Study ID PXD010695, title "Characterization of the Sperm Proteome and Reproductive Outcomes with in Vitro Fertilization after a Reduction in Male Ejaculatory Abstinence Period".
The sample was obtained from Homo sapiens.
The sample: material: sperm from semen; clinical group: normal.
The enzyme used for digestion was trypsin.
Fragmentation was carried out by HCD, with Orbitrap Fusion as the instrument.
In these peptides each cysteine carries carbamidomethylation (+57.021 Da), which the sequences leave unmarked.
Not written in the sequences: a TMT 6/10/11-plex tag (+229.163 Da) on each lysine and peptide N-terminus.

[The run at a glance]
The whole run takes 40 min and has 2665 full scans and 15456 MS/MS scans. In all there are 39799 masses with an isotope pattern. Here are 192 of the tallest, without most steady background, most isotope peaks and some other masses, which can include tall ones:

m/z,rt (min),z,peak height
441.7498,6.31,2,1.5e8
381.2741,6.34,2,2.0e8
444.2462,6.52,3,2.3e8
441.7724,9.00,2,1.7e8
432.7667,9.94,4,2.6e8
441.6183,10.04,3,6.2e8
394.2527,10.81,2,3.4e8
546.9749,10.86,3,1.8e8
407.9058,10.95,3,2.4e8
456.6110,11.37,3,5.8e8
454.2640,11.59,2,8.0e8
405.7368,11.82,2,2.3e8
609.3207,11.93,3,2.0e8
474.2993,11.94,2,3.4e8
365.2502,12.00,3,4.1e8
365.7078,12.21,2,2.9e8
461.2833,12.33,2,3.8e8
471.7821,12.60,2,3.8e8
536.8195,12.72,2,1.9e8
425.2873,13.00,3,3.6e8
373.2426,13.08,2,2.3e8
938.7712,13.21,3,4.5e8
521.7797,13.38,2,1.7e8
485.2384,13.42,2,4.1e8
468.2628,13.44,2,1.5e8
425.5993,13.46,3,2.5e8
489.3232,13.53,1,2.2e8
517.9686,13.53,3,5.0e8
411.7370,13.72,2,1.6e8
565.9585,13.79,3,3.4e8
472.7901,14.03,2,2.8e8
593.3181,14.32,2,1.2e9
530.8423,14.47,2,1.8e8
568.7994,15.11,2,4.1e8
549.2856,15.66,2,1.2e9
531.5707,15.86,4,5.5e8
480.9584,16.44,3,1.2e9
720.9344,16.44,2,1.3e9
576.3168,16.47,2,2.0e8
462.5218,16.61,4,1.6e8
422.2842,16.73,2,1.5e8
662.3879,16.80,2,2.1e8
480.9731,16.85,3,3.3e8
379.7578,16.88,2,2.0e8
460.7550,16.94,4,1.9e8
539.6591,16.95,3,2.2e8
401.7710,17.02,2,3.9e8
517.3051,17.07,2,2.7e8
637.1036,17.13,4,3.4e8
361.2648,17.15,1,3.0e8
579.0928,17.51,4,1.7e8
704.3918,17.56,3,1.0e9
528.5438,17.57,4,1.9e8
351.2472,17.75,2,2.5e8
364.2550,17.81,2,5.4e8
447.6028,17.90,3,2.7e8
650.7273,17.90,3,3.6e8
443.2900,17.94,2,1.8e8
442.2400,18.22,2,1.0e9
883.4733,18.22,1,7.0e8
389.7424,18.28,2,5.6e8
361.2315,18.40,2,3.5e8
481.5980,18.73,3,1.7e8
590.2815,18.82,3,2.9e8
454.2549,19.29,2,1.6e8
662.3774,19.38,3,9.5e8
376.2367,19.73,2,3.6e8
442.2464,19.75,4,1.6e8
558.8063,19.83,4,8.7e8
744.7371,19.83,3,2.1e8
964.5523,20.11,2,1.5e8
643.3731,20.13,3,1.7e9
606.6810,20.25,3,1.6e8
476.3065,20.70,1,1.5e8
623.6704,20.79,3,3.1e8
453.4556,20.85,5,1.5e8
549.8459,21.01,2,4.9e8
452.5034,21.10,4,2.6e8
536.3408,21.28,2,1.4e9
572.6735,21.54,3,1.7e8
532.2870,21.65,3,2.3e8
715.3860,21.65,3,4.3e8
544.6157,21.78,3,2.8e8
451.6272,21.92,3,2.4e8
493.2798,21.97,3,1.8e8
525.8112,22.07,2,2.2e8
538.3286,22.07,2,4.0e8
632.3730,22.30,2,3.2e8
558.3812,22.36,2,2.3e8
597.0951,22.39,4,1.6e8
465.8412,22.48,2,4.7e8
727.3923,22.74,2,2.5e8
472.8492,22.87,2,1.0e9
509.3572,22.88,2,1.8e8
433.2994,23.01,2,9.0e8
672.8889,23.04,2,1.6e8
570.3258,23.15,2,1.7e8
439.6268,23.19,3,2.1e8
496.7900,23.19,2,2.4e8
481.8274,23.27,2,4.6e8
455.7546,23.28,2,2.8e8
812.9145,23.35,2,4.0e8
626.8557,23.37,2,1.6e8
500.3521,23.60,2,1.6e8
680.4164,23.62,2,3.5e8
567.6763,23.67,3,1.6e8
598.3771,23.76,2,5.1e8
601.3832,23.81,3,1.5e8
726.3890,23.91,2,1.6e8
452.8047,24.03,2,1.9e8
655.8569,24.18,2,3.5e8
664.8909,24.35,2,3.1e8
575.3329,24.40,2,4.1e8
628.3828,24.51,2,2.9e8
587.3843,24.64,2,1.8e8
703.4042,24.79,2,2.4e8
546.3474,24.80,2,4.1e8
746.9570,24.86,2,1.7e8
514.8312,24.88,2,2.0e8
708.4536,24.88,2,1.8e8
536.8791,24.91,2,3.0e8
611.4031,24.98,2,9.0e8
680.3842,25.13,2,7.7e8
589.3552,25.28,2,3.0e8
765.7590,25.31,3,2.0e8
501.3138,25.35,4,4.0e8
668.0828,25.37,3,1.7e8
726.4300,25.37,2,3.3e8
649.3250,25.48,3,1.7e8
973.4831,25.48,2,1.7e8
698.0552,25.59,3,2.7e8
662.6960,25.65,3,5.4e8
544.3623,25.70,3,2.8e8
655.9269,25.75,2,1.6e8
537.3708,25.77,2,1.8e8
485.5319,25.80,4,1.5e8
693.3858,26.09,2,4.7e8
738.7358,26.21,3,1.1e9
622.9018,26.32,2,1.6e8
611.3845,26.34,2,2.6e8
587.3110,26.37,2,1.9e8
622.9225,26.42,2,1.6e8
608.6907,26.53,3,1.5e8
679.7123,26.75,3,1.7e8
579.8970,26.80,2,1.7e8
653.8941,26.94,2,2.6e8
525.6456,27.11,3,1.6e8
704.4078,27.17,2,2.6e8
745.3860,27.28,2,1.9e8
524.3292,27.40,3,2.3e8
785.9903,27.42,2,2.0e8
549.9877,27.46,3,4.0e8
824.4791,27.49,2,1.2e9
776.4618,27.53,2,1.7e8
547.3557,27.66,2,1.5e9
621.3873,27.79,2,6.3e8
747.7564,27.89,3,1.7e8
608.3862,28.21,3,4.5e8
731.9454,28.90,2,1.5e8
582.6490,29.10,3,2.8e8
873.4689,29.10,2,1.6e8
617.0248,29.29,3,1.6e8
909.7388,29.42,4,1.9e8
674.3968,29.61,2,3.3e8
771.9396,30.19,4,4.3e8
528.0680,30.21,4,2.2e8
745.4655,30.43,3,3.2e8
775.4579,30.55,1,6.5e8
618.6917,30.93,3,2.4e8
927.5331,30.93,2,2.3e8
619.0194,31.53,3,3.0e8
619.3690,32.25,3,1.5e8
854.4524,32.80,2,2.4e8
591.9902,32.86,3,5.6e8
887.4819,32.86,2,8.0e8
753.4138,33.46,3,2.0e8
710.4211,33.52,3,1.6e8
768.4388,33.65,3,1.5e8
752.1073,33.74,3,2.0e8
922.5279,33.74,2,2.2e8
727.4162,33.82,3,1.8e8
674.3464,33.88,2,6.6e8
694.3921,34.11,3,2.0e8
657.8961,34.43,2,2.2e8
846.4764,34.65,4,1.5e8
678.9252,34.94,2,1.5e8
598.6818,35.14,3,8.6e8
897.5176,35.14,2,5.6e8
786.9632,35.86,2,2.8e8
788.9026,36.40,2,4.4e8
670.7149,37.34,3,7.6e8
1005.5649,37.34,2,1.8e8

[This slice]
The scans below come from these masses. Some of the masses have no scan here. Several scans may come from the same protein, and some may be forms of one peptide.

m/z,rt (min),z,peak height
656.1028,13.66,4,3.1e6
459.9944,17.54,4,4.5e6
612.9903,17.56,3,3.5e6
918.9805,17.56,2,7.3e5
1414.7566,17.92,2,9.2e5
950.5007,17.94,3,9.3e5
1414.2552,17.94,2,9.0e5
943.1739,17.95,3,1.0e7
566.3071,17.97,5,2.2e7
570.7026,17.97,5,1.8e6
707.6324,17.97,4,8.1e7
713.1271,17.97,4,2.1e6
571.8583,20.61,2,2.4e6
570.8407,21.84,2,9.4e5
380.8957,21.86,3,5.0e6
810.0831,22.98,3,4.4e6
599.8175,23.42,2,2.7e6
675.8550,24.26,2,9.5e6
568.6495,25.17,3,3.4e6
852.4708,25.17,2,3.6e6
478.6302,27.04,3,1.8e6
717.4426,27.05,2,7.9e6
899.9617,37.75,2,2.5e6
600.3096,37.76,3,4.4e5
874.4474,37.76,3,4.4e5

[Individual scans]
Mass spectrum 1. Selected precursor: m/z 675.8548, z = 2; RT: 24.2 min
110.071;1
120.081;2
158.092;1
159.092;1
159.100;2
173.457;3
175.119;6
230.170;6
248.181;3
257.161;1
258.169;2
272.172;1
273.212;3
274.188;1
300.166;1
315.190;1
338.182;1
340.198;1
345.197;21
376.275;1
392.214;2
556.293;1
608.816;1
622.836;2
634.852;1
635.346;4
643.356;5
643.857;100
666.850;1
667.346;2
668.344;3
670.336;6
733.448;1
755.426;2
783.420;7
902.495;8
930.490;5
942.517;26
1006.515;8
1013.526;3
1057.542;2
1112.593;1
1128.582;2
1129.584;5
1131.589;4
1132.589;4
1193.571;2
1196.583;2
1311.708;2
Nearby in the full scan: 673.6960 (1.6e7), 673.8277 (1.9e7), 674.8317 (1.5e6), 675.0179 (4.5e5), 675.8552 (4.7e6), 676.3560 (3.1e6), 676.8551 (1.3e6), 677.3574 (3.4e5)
Top candidate: DPNNLFM(ox)VR [very strong]
Source protein: 26S proteasome non-ATPase regulatory subunit 2 (PSMD2, Q13200)
Interpreted peaks: 120.081 [imm. F], 158.092 [y1-NH3], 175.119 [y1], 230.170 [tag ion], 257.161 [y2-NH3], 274.188 [y2], 345.197 [b1], 556.293 [b3], 643.857 [p-CH4SO^2], 666.850 [p-H2O^2], 667.346 [p-NH3^2], 670.336 [b4], 755.426 [a5], 783.420 [b5], 902.495 [a6], 930.490 [b6], 942.517 [y8-CH4SO], 1006.515 [y8], 1013.526 [b7-CH4SO], 1112.593 [b8-CH4SO]

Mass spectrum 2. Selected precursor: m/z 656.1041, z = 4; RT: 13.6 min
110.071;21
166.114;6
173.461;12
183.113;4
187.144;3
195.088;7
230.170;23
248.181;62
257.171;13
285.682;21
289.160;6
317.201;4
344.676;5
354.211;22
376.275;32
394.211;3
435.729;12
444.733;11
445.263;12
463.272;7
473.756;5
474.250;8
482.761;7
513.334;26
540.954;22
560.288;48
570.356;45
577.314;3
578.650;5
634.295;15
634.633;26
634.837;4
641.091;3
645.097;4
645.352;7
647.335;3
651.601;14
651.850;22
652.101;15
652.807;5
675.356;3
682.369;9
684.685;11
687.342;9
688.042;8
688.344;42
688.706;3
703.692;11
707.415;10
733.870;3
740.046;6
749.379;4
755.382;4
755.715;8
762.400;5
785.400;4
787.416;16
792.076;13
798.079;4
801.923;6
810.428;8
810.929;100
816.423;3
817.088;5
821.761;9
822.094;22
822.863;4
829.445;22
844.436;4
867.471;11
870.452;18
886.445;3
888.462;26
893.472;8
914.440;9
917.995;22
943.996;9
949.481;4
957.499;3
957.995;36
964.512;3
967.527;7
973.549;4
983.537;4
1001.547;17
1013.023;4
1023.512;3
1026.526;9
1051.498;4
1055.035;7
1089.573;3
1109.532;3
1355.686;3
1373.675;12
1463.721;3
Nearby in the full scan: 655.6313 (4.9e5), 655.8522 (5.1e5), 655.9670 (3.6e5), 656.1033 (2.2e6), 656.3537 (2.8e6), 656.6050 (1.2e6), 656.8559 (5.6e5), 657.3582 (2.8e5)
Top candidate: none found

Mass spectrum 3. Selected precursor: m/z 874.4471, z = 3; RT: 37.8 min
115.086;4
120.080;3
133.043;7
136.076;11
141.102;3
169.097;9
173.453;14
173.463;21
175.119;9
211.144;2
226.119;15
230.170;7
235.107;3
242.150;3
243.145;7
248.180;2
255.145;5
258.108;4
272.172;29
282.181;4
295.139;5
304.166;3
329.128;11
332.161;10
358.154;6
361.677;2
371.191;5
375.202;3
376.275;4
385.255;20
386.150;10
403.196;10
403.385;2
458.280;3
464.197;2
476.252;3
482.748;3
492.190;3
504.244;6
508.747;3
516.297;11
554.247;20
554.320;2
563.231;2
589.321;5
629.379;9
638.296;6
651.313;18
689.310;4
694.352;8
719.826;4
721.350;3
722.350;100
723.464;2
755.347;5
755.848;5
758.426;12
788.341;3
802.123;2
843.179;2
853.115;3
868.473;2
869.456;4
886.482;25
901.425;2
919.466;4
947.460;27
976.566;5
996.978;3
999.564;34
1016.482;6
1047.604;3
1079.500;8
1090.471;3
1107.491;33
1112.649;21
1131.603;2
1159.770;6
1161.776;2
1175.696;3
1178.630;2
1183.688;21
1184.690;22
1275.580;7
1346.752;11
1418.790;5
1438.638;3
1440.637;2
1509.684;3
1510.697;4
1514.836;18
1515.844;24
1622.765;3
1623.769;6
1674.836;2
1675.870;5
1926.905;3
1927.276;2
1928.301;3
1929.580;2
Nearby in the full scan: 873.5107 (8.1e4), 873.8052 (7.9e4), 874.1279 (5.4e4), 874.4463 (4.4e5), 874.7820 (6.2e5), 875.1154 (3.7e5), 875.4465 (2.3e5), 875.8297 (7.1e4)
Top candidate: NCFAPQCPAYAIIQELMLPR [very strong]
Source protein: Leucine-rich repeat-containing protein 71 (LRRC71, Q8N4P6)
Interpreted peaks: 120.080 [imm. F], 133.043 [imm. C(cam)], 136.076 [imm. Y], 141.102 [internal-AP-CO], 169.097 [internal-AP], 175.119 [y1], 211.144 [internal-LP], 226.119 [internal-PQ], 230.170 [tag ion], 235.107 [internal-AY], 242.150 [internal-IQ], 255.145 [y2-NH3], 258.108 [internal-QE], 272.172 [y2], 329.128 [internal-CPA], 332.161 [internal-PAY], 371.191 [internal-IQE], 385.255 [y3], 386.150 [internal-PQC], 403.196 [internal-PAYA], 476.252 [a2], 492.190 [internal-CPAY], 504.244 [b2], 516.297 [y4], 629.379 [y5], 651.313 [b3], 694.352 [a4], 722.350 [b4], 758.426 [y6], 868.473 [y7-H2O], 869.456 [y7-NH3], 886.482 [y7], 919.466 [a6], 947.460 [b6], 999.564 [y8], 1079.500 [a7], 1090.471 [b7-NH3], 1107.491 [b7], 1112.649 [y9], 1183.688 [y10], 1184.690 [y10 M+1], 1275.580 [b9], 1346.752 [y11], 1438.638 [b10], 1509.684 [b11], 1510.697 [b11 M+1], 1514.836 [y13], 1515.844 [y13 M+1], 1622.765 [b12], 1623.769 [b12 M+1]

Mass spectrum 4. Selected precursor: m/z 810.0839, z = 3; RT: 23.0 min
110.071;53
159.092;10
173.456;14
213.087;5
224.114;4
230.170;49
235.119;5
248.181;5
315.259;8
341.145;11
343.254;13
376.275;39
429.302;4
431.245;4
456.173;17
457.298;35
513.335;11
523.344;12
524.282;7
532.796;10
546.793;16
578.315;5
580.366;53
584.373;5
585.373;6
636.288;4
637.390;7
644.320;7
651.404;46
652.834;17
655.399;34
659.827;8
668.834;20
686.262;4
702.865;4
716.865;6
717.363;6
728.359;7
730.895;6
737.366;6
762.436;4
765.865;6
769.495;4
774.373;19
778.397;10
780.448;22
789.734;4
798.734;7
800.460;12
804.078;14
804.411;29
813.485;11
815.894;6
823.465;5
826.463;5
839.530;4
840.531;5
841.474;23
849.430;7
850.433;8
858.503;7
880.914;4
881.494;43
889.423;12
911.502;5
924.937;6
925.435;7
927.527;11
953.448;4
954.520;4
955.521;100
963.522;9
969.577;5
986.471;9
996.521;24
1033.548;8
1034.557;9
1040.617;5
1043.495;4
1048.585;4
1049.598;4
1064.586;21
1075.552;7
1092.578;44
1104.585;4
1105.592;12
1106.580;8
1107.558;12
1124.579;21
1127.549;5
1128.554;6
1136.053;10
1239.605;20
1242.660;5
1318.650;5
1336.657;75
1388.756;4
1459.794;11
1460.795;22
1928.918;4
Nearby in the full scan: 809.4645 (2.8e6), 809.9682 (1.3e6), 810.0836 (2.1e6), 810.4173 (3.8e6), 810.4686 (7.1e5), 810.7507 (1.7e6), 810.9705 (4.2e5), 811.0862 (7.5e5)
Top candidate: LNPTWNHPDQDTEAGFK [very strong]
Source protein: MYG1 exonuclease (MYG1, Q9HB07)
Interpreted peaks: 110.071 [imm. H], 159.092 [imm. W], 213.087 [internal-PD], 230.170 [tag ion], 235.119 [internal-HP], 315.259 [a1], 341.145 [internal-PDQ], 343.254 [b1], 376.275 [y1], 429.302 [a2], 456.173 [internal-PDQD], 457.298 [b2], 523.344 [y2], 546.793 [b7^2], 580.366 [y3], 636.288 [internal-PTWNH], 637.390 [b4-H2O], 644.320 [b9-NH3^2], 651.404 [y4], 652.834 [b9^2], 655.399 [b4], 659.827 [y10-H2O^2], 668.834 [y10^2], 686.262 [internal-PDQDTE], 716.865 [b10^2], 717.363 [b10^2 M+1], 728.359 [y11-H2O^2], 737.366 [y11^2], 762.436 [y5-H2O], 765.865 [b11-NH3^2], 774.373 [b11^2], 780.448 [y5], 804.078 [p-H2O^3], 804.411 [p-NH3^3], 813.485 [a5], 815.894 [b12-H2O^2], 823.465 [b5-H2O], 841.474 [b5], 880.914 [b13-NH3^2], 881.494 [y6], 889.423 [b13^2], 924.937 [b14^2], 925.435 [b14^2 M+1], 927.527 [a6], 953.448 [b15^2], 955.521 [b6], 986.471 [y15^2], 996.521 [y7], 1043.495 [y16^2], 1064.586 [a7], 1075.552 [b7-NH3], 1092.578 [b7], 1107.558 [y8-NH3], 1124.579 [y8], 1239.605 [y9], 1318.650 [y10-H2O], 1336.657 [y10]
Probable co-eluting peptide: SNFAEALAAHK/2 at m/z 808.96, with 431.245 [b2], 513.335 [y2], 578.315 [b3], 584.373 [y3], 778.397 [b5], 839.530 [y6], 849.430 [b6], 1033.548 [b8], 1104.585 [b9]

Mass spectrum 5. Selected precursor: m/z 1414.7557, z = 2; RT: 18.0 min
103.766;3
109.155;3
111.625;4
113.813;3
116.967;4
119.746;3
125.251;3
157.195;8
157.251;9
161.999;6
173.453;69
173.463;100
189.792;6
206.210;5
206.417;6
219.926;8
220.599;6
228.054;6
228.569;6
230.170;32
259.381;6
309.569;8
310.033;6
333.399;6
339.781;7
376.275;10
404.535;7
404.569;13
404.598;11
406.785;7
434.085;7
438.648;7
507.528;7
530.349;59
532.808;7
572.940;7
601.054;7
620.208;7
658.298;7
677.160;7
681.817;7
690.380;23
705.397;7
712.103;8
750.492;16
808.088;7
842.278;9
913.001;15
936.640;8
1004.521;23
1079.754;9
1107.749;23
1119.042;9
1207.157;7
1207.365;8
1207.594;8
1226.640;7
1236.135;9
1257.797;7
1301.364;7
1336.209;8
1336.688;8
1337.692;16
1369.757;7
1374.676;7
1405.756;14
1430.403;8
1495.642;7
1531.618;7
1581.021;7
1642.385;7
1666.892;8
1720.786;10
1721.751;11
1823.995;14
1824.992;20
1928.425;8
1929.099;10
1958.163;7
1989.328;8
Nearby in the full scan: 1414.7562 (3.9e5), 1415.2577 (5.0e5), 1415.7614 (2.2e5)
Top candidate: YKKPECQ(deam)SDWQCPGK [weak]; else YKKPECQSDWQCPGK via the M+1 peak [very weak]
Deamidation and a 13C precursor both add about 1 Da.
Source protein: Antileukoproteinase (SLPI, P03973)
Interpreted peaks (top candidate): 230.170 [tag ion], 376.275 [y1], 530.349 [y3], 690.380 [y4], 750.492 [b2], 913.001 [b9^2], 1004.521 [y6], 1079.754 [a3], 1107.749 [b3], 1405.756 [p-H2O^2], 1495.642 [y10], 1721.751 [y12], 1824.992 [b9]

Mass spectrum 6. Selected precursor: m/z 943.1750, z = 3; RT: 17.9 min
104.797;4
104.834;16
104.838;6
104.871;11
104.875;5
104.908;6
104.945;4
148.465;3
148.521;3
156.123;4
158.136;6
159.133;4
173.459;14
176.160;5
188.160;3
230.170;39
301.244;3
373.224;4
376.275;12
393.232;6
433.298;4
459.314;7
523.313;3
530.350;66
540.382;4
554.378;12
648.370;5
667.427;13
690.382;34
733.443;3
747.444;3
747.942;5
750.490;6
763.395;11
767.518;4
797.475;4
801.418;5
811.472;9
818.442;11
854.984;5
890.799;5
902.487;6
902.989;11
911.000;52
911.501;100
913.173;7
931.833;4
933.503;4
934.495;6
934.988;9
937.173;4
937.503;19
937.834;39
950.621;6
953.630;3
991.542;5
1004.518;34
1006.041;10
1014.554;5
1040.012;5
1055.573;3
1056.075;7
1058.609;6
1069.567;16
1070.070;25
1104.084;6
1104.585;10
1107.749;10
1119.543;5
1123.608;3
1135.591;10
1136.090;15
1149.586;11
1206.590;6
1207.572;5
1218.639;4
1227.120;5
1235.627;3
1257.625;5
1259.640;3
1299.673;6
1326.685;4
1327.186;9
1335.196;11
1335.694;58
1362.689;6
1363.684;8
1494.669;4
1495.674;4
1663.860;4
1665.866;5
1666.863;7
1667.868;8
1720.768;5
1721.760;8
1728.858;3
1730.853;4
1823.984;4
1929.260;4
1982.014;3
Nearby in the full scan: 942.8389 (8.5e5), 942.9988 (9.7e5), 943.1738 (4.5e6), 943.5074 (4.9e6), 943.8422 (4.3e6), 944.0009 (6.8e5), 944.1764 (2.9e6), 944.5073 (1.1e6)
Top candidate: YKKPECQSDWQCPGK [very strong]
Source protein: Antileukoproteinase (SLPI, P03973)
Interpreted peaks: 230.170 [tag ion], 376.275 [y1], 393.232 [b1], 433.298 [y2], 530.350 [y3], 554.378 [b3^2], 667.427 [b5^2], 690.382 [y4], 747.444 [b6^2], 747.942 [b6^2 M+1], 750.490 [b2], 801.418 [y5-NH3], 811.472 [b7^2], 818.442 [y5], 854.984 [b8^2], 937.173 [p-H2O^3], 937.503 [p-NH3^3], 937.834 [p-NH3^3 M+1], 1004.518 [y6], 1069.567 [b11^2], 1070.070 [b11^2 M+1], 1107.749 [b3], 1119.543 [y7], 1149.586 [b12^2], 1206.590 [y8], 1494.669 [y10], 1495.674 [y10 M+1], 1720.768 [y12], 1721.760 [y12 M+1], 1823.984 [b9]

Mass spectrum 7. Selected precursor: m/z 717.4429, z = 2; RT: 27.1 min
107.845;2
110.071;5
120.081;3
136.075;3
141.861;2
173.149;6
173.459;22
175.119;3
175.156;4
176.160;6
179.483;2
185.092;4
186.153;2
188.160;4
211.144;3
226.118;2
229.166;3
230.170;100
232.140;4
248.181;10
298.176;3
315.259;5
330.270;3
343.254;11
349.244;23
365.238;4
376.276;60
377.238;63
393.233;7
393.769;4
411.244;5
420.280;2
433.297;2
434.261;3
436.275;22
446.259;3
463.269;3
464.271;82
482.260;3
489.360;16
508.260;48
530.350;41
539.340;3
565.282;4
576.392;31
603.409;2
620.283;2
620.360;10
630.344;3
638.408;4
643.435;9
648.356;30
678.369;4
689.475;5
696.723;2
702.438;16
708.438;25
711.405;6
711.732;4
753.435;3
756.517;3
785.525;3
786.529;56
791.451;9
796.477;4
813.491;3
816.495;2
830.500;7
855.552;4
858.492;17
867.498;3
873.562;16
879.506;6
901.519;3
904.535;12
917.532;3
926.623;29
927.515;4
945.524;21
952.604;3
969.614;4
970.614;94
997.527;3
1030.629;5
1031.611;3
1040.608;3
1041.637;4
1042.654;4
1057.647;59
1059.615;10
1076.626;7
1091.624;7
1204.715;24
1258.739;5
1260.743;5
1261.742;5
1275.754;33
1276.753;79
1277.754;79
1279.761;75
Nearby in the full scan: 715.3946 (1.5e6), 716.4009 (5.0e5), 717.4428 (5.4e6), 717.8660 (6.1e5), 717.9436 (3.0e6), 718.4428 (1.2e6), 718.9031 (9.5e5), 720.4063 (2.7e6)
Top candidate: FSPSPLSIK [very strong]
Source protein: [Pyruvate dehydrogenase (acetyl-transferring)] kinase isozyme 3, mitochondrial (PDK3, Q15120)
Interpreted peaks: 120.081 [imm. F], 185.092 [internal-SP], 211.144 [internal-PL], 230.170 [tag ion], 298.176 [internal-SPL], 349.244 [a1], 376.276 [y1], 377.238 [b1], 393.769 [y5^2], 436.275 [a2], 446.259 [b2-H2O], 464.271 [b2], 482.260 [internal-PSPLS], 489.360 [y2], 576.392 [y3], 620.360 [a4], 630.344 [b4-H2O], 648.356 [b4], 689.475 [y4], 708.438 [p-H2O^2], 786.529 [y5], 830.500 [a6], 855.552 [y6-H2O], 858.492 [b6], 873.562 [y6], 917.532 [a7], 927.515 [b7-H2O], 945.524 [b7], 952.604 [y7-H2O], 970.614 [y7], 1040.608 [b8-H2O], 1057.647 [y8]
Probable co-eluting peptide: YDGIILPGK/2 at m/z 717.44, with 433.297 [y2], 508.260 [b2], 530.350 [y3], 565.282 [b3], 643.435 [y4], 678.369 [b4], 756.517 [y5], 791.451 [b5], 904.535 [b6], 926.623 [y7]

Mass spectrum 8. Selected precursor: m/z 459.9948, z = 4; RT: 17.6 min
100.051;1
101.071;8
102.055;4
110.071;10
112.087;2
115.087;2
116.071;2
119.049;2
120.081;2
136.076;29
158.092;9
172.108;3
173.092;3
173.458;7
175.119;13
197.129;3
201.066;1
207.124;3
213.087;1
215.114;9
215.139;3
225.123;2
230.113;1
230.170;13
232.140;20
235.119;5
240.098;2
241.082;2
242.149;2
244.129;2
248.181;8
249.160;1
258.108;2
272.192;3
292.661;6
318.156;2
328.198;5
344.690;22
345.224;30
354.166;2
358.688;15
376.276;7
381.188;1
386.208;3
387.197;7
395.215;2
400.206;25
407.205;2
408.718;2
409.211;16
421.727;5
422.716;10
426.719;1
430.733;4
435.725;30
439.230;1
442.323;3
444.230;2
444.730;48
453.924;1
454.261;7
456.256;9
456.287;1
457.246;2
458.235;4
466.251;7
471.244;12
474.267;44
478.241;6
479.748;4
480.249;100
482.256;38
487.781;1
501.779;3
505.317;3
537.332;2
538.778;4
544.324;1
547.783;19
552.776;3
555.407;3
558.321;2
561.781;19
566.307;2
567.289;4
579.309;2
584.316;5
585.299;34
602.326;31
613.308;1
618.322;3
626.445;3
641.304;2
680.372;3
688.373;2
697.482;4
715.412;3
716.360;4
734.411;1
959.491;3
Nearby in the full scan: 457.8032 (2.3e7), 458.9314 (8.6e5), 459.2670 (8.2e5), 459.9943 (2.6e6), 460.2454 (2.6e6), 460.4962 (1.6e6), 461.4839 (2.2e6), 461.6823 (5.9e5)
Top candidate: DHPHTAAYLQELGR [very strong]
Source protein: Putative peptidyl-tRNA hydrolase PTRHD1 (PTRHD1, Q6GMV3)
Interpreted peaks: 101.071 [imm. Q], 102.055 [imm. E], 110.071 [imm. H], 112.087 [imm. R-NH3], 136.076 [imm. Y], 158.092 [y1-NH3], 173.092 [internal-TA], 175.119 [y1], 207.124 [internal-HP-CO], 215.114 [y2-NH3], 230.113 [internal-QE-CO], 230.170 [tag ion], 232.140 [y2], 235.119 [internal-HP], 240.098 [internal-QE-H2O], 242.149 [internal-LQ], 244.129 [internal-TAA], 258.108 [internal-QE], 292.661 [y5-H2O^2], 328.198 [y3-NH3], 345.224 [y3], 358.688 [b4^2], 381.188 [internal-HTAA], 400.206 [b5-H2O^2], 407.205 [internal-PHTA], 409.211 [b5^2], 430.733 [y7-H2O^2], 435.725 [b6-H2O^2], 444.730 [b6^2], 454.261 [a2], 456.256 [y4-H2O], 466.251 [y8-H2O^2], 471.244 [b7-H2O^2], 474.267 [y4], 478.241 [internal-PHTAA], 480.249 [b7^2], 482.256 [b2], 552.776 [b8-H2O^2], 561.781 [b8^2], 579.309 [b3], 584.316 [y5-H2O], 585.299 [y5-NH3], 602.326 [y5], 618.322 [b9^2], 641.304 [internal-PHTAAY], 715.412 [y6], 959.491 [b7]

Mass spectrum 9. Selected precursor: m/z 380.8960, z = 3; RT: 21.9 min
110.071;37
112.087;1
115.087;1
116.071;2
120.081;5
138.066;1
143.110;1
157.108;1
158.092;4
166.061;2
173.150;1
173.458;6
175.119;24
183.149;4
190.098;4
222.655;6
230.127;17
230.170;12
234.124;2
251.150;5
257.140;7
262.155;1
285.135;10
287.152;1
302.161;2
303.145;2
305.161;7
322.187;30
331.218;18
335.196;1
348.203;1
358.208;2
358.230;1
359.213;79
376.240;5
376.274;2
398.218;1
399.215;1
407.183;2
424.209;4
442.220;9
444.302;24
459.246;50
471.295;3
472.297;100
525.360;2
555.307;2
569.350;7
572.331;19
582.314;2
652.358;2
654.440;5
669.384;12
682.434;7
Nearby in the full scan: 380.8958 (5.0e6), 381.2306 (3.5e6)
Top candidate: EIPLHFR [very strong]
Source protein: Matrilysin (MMP7, P09237)
Interpreted peaks: 110.071 [imm. H], 112.087 [imm. R-NH3], 120.081 [imm. F], 157.108 [y1-H2O], 158.092 [y1-NH3], 175.119 [y1], 230.127 [y3^2], 230.170 [tag ion], 251.150 [internal-LH], 257.140 [internal-HF-CO], 285.135 [internal-HF], 305.161 [y2-NH3], 322.187 [y2], 331.218 [a1], 335.196 [y5^2], 348.203 [internal-PLH], 359.213 [b1], 398.218 [internal-LHF], 442.220 [y3-NH3], 444.302 [a2], 459.246 [y3], 472.297 [b2], 555.307 [y4-NH3], 569.350 [b3], 572.331 [y4], 652.358 [y5-NH3], 654.440 [a4], 669.384 [y5], 682.434 [b4]

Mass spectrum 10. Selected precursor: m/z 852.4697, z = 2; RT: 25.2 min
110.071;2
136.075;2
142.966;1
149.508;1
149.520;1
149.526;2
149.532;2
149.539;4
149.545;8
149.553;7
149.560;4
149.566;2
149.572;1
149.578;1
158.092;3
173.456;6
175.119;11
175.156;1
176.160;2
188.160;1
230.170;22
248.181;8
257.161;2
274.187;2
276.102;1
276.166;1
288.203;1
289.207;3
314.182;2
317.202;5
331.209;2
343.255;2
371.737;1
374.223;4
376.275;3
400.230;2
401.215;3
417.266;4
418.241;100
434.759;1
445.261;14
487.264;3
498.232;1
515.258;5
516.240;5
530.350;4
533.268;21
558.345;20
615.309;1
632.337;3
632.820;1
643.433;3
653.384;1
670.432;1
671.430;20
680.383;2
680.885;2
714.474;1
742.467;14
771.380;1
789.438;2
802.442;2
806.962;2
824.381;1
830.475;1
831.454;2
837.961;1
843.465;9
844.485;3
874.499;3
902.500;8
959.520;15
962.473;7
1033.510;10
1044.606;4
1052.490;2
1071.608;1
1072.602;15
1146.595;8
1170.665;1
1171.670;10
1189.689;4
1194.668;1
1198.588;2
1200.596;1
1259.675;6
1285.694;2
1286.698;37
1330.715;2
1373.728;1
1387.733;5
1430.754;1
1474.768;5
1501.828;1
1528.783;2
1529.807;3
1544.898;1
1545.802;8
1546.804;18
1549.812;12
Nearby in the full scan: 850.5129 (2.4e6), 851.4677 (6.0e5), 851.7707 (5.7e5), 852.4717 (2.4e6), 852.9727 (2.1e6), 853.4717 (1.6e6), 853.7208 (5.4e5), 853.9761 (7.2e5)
Top candidate: SGALLACGIVN(deam)SGVR [very strong]
Source protein: 26S proteasome non-ATPase regulatory subunit 2 (PSMD2, Q13200)
Interpreted peaks: 158.092 [y1-NH3], 175.119 [y1], 230.170 [tag ion], 257.161 [y2-NH3], 274.187 [y2], 289.207 [a1], 314.182 [y3-NH3], 317.202 [b1], 331.209 [y3], 374.223 [b2], 400.230 [y4-H2O], 401.215 [y4-NH3], 417.266 [a3], 418.241 [y4], 445.261 [b3], 515.258 [y5-H2O], 516.240 [y5-NH3], 530.350 [a4], 533.268 [y5], 558.345 [b4], 615.309 [y6-NH3], 632.337 [y6], 643.433 [a5], 671.430 [b5], 714.474 [a6], 742.467 [b6], 802.442 [y8], 843.465 [p-H2O^2], 874.499 [a7], 902.500 [b7], 959.520 [b8], 962.473 [y9], 1033.510 [y10], 1044.606 [a9], 1072.602 [b9], 1146.595 [y11], 1171.670 [b10], 1259.675 [y12], 1286.698 [b11], 1330.715 [y13], 1373.728 [b12], 1387.733 [y14], 1430.754 [b13], 1501.828 [a14], 1529.807 [b14]

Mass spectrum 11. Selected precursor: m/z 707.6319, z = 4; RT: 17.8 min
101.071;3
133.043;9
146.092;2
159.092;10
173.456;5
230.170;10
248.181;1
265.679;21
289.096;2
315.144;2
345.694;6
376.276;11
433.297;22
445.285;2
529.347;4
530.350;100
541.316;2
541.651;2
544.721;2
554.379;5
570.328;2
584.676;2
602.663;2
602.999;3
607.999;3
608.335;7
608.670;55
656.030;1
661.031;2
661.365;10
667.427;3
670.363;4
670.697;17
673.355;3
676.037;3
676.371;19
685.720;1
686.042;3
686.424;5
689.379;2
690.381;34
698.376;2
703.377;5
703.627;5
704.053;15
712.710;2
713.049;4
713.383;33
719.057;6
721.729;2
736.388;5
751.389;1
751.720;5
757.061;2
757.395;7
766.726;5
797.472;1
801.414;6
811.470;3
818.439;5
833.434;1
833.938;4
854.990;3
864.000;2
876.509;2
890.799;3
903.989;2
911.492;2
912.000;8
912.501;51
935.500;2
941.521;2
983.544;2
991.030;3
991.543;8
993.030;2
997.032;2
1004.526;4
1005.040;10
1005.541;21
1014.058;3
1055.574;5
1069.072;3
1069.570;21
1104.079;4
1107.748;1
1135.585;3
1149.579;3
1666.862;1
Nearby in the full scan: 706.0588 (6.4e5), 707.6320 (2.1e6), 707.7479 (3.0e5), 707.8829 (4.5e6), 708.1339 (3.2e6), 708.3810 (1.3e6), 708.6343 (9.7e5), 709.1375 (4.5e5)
The same neutral mass as scan 6, in a different charge state and at about the same time. Recurring here: scan 6's b11^2, b12^2, y1, y2, y3, y4, y5 and y6.
Top candidate: YKKPECQSDWQCPGK [very strong]
Source protein: Antileukoproteinase (SLPI, P03973)
Interpreted peaks: 101.071 [imm. Q], 133.043 [imm. C(cam)], 159.092 [imm. W], 230.170 [tag ion], 265.679 [y3^2], 289.096 [internal-CQ], 315.144 [internal-WQ], 345.694 [y4^2], 376.276 [y1], 433.297 [y2], 445.285 [b5^3], 530.350 [y3], 541.316 [b7^3], 541.651 [b7^3 M+1], 554.379 [b3^2], 570.328 [b8^3], 608.670 [b9^3], 667.427 [b5^2], 670.697 [b10^3], 673.355 [y4-NH3], 690.381 [y4], 703.377 [p-NH3^4], 703.627 [p-NH3^4 M+1], 713.383 [b11^3], 766.726 [b12^3], 801.414 [y5-NH3], 811.470 [b7^2], 818.439 [y5], 854.990 [b8^2], 903.989 [b9-NH3^2], 912.501 [b9^2], 997.032 [b10-NH3^2], 1004.526 [y6], 1005.541 [b10^2], 1069.570 [b11^2], 1107.748 [b3], 1149.579 [b12^2]

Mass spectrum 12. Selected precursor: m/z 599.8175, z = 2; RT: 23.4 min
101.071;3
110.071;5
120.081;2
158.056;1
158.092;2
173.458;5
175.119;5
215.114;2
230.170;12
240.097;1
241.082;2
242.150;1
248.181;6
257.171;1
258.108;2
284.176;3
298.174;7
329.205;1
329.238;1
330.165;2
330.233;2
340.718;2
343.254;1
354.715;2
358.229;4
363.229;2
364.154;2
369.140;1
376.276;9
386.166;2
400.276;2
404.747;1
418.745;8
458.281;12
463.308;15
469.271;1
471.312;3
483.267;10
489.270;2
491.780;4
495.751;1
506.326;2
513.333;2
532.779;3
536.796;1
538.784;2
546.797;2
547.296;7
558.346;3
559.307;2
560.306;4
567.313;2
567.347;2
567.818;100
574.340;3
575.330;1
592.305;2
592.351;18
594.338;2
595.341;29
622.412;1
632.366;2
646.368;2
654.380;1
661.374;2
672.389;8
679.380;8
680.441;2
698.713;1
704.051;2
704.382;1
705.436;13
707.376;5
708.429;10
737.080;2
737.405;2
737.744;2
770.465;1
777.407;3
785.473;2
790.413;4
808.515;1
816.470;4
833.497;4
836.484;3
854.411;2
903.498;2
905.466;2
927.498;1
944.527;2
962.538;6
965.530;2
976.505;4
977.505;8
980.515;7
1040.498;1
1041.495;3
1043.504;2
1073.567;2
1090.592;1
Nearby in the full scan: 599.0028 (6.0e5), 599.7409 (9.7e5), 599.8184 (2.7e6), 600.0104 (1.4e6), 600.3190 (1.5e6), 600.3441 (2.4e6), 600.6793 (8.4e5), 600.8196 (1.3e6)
Top candidate: QMAFM(ox)LGR [strong]
Source protein: 26S proteasome non-ATPase regulatory subunit 2 (PSMD2, Q13200)
Interpreted peaks: 101.071 [imm. Q], 120.081 [imm. F], 158.092 [y1-NH3], 175.119 [y1], 215.114 [y2-NH3], 230.170 [tag ion], 330.233 [a1], 358.229 [b1], 489.270 [b2], 560.306 [b3], 567.818 [p-CH4SO^2], 575.330 [y5-CH4SO], 646.368 [y6-CH4SO], 679.380 [a4], 707.376 [b4], 777.407 [y7-CH4SO], 790.413 [b5-CH4SO], 854.411 [b5], 903.498 [b6-CH4SO]
Probable co-eluting peptide: LDHIQEQLESK/3 at m/z 600.01, with 376.276 [y1], 458.281 [b2], 463.308 [y2], 592.351 [y3], 595.341 [b3], 705.436 [y4], 708.429 [b4], 833.497 [y5], 836.484 [b5], 962.538 [y6], 965.530 [b6], 1090.592 [y7]

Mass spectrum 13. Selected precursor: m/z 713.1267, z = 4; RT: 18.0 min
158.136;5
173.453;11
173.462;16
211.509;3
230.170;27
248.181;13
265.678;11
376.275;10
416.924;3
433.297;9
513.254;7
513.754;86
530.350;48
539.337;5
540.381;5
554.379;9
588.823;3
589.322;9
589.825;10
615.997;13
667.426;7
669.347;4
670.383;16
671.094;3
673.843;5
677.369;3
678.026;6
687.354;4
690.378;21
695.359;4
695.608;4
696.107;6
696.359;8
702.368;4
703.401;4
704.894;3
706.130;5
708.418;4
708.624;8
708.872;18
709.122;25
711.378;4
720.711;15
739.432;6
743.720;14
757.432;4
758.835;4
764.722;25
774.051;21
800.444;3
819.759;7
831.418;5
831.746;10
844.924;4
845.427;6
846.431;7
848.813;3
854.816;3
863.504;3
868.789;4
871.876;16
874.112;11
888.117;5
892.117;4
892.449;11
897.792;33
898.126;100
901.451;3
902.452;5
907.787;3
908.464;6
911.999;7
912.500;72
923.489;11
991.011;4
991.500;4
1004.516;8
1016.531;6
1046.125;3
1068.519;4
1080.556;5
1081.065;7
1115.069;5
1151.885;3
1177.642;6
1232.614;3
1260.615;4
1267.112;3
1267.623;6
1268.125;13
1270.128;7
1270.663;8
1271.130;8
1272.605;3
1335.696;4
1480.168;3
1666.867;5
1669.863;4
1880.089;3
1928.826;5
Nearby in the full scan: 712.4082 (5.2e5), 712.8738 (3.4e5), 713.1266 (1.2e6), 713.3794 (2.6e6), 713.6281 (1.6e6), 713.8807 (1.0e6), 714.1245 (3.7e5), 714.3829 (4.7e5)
Compared with scan 6, the neutral mass is about 21.97 Da heavier. Recurring here: scan 6's b3^2, b5^2, y1, y2, y3, y4 and y6. Moved by the same mass, divided by the ion's charge: that scan's b11^2 to 1080.556.
Top candidate: YKKPECQSDWQCPGK and a sodium ion in place of a proton (+21.982 Da), position not fixed by the fragments [strong]
Source protein: Antileukoproteinase (SLPI, P03973)
Interpreted peaks: 230.170 [tag ion], 265.678 [y3^2], 376.275 [y1], 433.297 [y2], 530.350 [y3], 554.379 [b3^2], 615.997 [b9^3], 667.426 [b5^2], 678.026 [b10^3], 690.378 [y4], 708.624 [p-H2O^4], 708.872 [p-NH3^4], 709.122 [p-NH3^4 M+1], 720.711 [b11^3], 758.835 [y10^2], 774.051 [b12^3], 819.759 [y14^3], 871.876 [y12^2], 923.489 [b9^2], 1004.516 [y6], 1016.531 [b10^2], 1080.556 [b11^2], 1081.065 [b11^2 M+1]

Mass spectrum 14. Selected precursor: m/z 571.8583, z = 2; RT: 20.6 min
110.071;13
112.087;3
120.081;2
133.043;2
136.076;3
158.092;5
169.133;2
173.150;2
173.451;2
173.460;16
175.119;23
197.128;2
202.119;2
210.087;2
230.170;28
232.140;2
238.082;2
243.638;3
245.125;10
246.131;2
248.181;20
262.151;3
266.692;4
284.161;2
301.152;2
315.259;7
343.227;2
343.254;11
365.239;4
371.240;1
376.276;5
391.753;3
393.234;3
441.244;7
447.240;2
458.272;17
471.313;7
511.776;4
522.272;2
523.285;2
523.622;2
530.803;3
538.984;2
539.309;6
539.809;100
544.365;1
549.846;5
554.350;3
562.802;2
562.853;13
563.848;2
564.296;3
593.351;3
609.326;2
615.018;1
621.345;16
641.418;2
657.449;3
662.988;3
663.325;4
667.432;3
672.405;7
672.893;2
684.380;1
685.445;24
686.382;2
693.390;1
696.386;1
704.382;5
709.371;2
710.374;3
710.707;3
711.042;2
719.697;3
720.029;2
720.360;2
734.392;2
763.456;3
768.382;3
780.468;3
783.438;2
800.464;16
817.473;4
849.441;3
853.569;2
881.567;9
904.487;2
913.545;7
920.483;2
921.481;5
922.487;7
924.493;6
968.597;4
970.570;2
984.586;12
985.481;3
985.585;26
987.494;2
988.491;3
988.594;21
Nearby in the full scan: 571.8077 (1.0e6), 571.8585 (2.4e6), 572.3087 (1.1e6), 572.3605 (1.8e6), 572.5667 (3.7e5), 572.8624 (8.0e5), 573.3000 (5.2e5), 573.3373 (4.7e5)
Top candidate: LQTLPVSR [strong]
Source protein: Man(5)GlcNAc(2)-PP-dolichol translocation protein RFT1 (RFT1, Q96AA3)
Interpreted peaks: 112.087 [imm. R-NH3], 158.092 [y1-NH3], 175.119 [y1], 230.170 [tag ion], 245.125 [y2-NH3], 262.151 [y2], 284.161 [internal-PVS], 315.259 [a1], 343.254 [b1], 441.244 [y4-NH3], 458.272 [y4], 471.313 [b2], 544.365 [a3], 554.350 [b3-H2O], 562.853 [p-H2O^2], 657.449 [a4], 667.432 [b4-H2O], 672.405 [y6], 685.445 [b4], 783.438 [y7-NH3], 800.464 [y7], 853.569 [a6], 881.567 [b6], 968.597 [b7]

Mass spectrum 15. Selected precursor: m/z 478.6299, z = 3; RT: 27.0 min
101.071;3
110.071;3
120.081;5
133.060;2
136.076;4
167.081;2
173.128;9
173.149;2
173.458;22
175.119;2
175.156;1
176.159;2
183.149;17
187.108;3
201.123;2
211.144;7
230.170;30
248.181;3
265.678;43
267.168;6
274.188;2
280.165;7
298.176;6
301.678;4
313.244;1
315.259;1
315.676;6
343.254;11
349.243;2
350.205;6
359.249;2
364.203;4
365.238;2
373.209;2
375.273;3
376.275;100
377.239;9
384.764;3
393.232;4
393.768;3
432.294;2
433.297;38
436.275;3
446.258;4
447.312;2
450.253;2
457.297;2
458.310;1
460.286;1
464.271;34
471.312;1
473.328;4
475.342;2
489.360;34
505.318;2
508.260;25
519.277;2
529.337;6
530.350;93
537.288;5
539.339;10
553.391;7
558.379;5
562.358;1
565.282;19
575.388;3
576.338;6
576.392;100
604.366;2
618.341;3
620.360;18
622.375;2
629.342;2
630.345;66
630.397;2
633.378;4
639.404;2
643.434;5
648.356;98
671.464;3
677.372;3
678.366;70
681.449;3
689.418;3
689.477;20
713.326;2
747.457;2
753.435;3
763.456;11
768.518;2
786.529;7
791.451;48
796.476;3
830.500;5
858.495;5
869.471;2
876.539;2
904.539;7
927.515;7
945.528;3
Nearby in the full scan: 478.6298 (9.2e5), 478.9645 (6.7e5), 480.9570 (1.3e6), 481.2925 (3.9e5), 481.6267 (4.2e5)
Same neutral mass as scan 7, at another charge and at about the same time. Recurring here: that scan's b6, b7, y1, y2, y3, y4, y5 and y5^2.
Top candidate: FSPSPLSIK [very strong]
Source protein: [Pyruvate dehydrogenase (acetyl-transferring)] kinase isozyme 3, mitochondrial (PDK3, Q15120)
Interpreted peaks: 120.081 [imm. F], 173.128 [internal-LS-CO], 183.149 [internal-PL-CO], 201.123 [internal-LS], 211.144 [internal-PL], 230.170 [tag ion], 280.165 [internal-SPL-H2O], 298.176 [internal-SPL], 349.243 [a1], 359.249 [y1-NH3], 376.275 [y1], 377.239 [b1], 384.764 [y5-H2O^2], 393.768 [y5^2], 436.275 [a2], 446.258 [b2-H2O], 464.271 [b2], 489.360 [y2], 558.379 [y3-H2O], 576.392 [y3], 620.360 [a4], 630.345 [b4-H2O], 648.356 [b4], 671.464 [y4-H2O], 689.477 [y4], 768.518 [y5-H2O], 786.529 [y5], 830.500 [a6], 858.495 [b6], 927.515 [b7-H2O], 945.528 [b7]
Probable co-eluting peptide: YDGIILPGK/3 at m/z 478.63, with 433.297 [y2], 508.260 [b2], 530.350 [y3], 565.282 [b3], 643.434 [y4], 678.366 [b4], 791.451 [b5], 904.539 [b6]

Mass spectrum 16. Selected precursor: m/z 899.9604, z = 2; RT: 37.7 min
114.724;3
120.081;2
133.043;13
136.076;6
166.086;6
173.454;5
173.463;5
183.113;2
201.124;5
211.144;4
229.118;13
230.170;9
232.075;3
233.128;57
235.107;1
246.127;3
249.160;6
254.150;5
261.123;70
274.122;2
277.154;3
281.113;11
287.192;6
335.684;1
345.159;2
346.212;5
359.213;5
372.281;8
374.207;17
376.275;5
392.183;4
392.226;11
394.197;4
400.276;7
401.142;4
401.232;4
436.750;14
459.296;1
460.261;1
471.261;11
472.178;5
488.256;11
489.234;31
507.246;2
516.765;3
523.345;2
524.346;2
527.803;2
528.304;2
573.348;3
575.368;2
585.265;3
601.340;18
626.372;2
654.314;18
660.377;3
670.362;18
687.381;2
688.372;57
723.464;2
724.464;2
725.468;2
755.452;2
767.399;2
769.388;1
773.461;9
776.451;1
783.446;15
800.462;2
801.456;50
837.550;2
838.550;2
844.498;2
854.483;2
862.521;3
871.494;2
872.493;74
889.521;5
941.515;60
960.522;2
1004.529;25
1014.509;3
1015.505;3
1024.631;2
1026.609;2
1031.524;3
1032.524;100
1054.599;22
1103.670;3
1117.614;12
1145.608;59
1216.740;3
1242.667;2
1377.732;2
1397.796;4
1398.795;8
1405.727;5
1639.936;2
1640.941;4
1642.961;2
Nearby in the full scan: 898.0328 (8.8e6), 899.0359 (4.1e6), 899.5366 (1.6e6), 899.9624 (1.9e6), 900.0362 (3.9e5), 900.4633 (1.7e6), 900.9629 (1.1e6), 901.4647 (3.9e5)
Top candidate: EELSIACLPYIDF [very strong]
Source protein: Insulin-like peptide INSL6 (INSL6, Q9Y581)
Interpreted peaks: 120.081 [imm. F], 133.043 [imm. C(cam)], 136.076 [imm. Y], 166.086 [y1], 183.113 [internal-LS-H2O], 201.124 [internal-LS], 211.144 [internal-LP], 229.118 [internal-ID], 230.170 [tag ion], 232.075 [internal-AC], 233.128 [internal-PY-CO], 246.127 [internal-CL-CO], 249.160 [internal-YI-CO], 261.123 [internal-PY], 274.122 [internal-CL], 277.154 [internal-YI], 281.113 [y2], 345.159 [internal-IAC], 359.213 [b1], 374.207 [internal-LPY], 392.183 [internal-YID], 394.197 [y3], 460.261 [a2], 488.256 [b2], 489.234 [internal-PYID], 573.348 [a3], 601.340 [b3], 654.314 [y5], 660.377 [a4], 670.362 [b4-H2O], 688.372 [b4], 767.399 [y6], 773.461 [a5], 783.446 [b5-H2O], 801.456 [b5], 844.498 [a6], 854.483 [b6-H2O], 872.493 [b6], 1004.529 [a7], 1014.509 [b7-H2O], 1015.505 [b7-H2O M+1], 1032.524 [b7], 1117.614 [a8], 1145.608 [b8], 1242.667 [b9], 1377.732 [a10], 1405.727 [b10]

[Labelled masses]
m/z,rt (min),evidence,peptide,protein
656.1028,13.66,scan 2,unassigned,-
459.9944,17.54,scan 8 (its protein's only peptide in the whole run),DHPHTAAYLQELGR,PTRHD1 (rests on one peptide)
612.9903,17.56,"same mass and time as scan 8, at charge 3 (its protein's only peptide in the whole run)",DHPHTAAYLQELGR,PTRHD1 (rests on one peptide)
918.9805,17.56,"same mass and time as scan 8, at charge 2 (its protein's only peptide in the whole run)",DHPHTAAYLQELGR,PTRHD1 (rests on one peptide)
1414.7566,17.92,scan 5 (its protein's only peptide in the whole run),YKKPECQ(deam)SDWQCPGK (uncertain),SLPI (rests on one peptide)
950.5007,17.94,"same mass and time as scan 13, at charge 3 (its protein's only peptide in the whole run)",YKKPECQSDWQCPGK with a sodium ion in place of a proton (+21.982 Da); the site is not settled,SLPI (rests on one peptide)
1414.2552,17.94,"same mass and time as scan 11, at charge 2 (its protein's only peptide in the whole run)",YKKPECQSDWQCPGK,SLPI (rests on one peptide)
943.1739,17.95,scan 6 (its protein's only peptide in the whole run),YKKPECQSDWQCPGK,SLPI (rests on one peptide)
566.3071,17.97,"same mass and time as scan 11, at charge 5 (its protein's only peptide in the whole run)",YKKPECQSDWQCPGK,SLPI (rests on one peptide)
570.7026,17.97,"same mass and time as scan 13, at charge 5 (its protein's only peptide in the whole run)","YKKPECQSDWQCPGK and a sodium ion in place of a proton (+21.982 Da), position not fixed by the fragments",SLPI (rests on one peptide)
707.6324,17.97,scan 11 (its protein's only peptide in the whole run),YKKPECQSDWQCPGK,SLPI (rests on one peptide)
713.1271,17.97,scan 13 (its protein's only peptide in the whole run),YKKPECQSDWQCPGK + a sodium ion in place of a proton (+21.982 Da) (site open),SLPI (rests on one peptide)
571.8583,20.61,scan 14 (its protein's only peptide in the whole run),LQTLPVSR,RFT1 (rests on one peptide)
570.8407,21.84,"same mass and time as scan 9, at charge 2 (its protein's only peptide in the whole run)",EIPLHFR,MMP7 (rests on one peptide)
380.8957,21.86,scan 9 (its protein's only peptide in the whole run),EIPLHFR,MMP7 (rests on one peptide)
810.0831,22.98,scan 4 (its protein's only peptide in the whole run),LNPTWNHPDQDTEAGFK,MYG1 (rests on one peptide)
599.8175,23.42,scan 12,QMAFM(ox)LGR,PSMD2
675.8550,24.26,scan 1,DPNNLFM(ox)VR,PSMD2
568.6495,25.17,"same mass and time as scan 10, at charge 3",SGALLACGIVN(deam)SGVR,PSMD2
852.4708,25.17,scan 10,SGALLACGIVN(deam)SGVR,PSMD2
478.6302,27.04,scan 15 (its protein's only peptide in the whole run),FSPSPLSIK,PDK3 (rests on one peptide)
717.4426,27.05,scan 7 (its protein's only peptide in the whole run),FSPSPLSIK,PDK3 (rests on one peptide)
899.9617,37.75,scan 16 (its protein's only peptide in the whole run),EELSIACLPYIDF,INSL6 (rests on one peptide)
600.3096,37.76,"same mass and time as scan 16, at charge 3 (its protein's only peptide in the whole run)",EELSIACLPYIDF,INSL6 (rests on one peptide)
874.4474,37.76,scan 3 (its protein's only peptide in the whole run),NCFAPQCPAYAIIQELMLPR,LRRC71 (rests on one peptide)

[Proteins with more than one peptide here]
- Scans 1, 10 and 12: 3 peptides of 26S proteasome non-ATPase regulatory subunit 2 (PSMD2, Q13200). These scans cover residues 293-300, 442-456 and 755-763 of its 908 residues.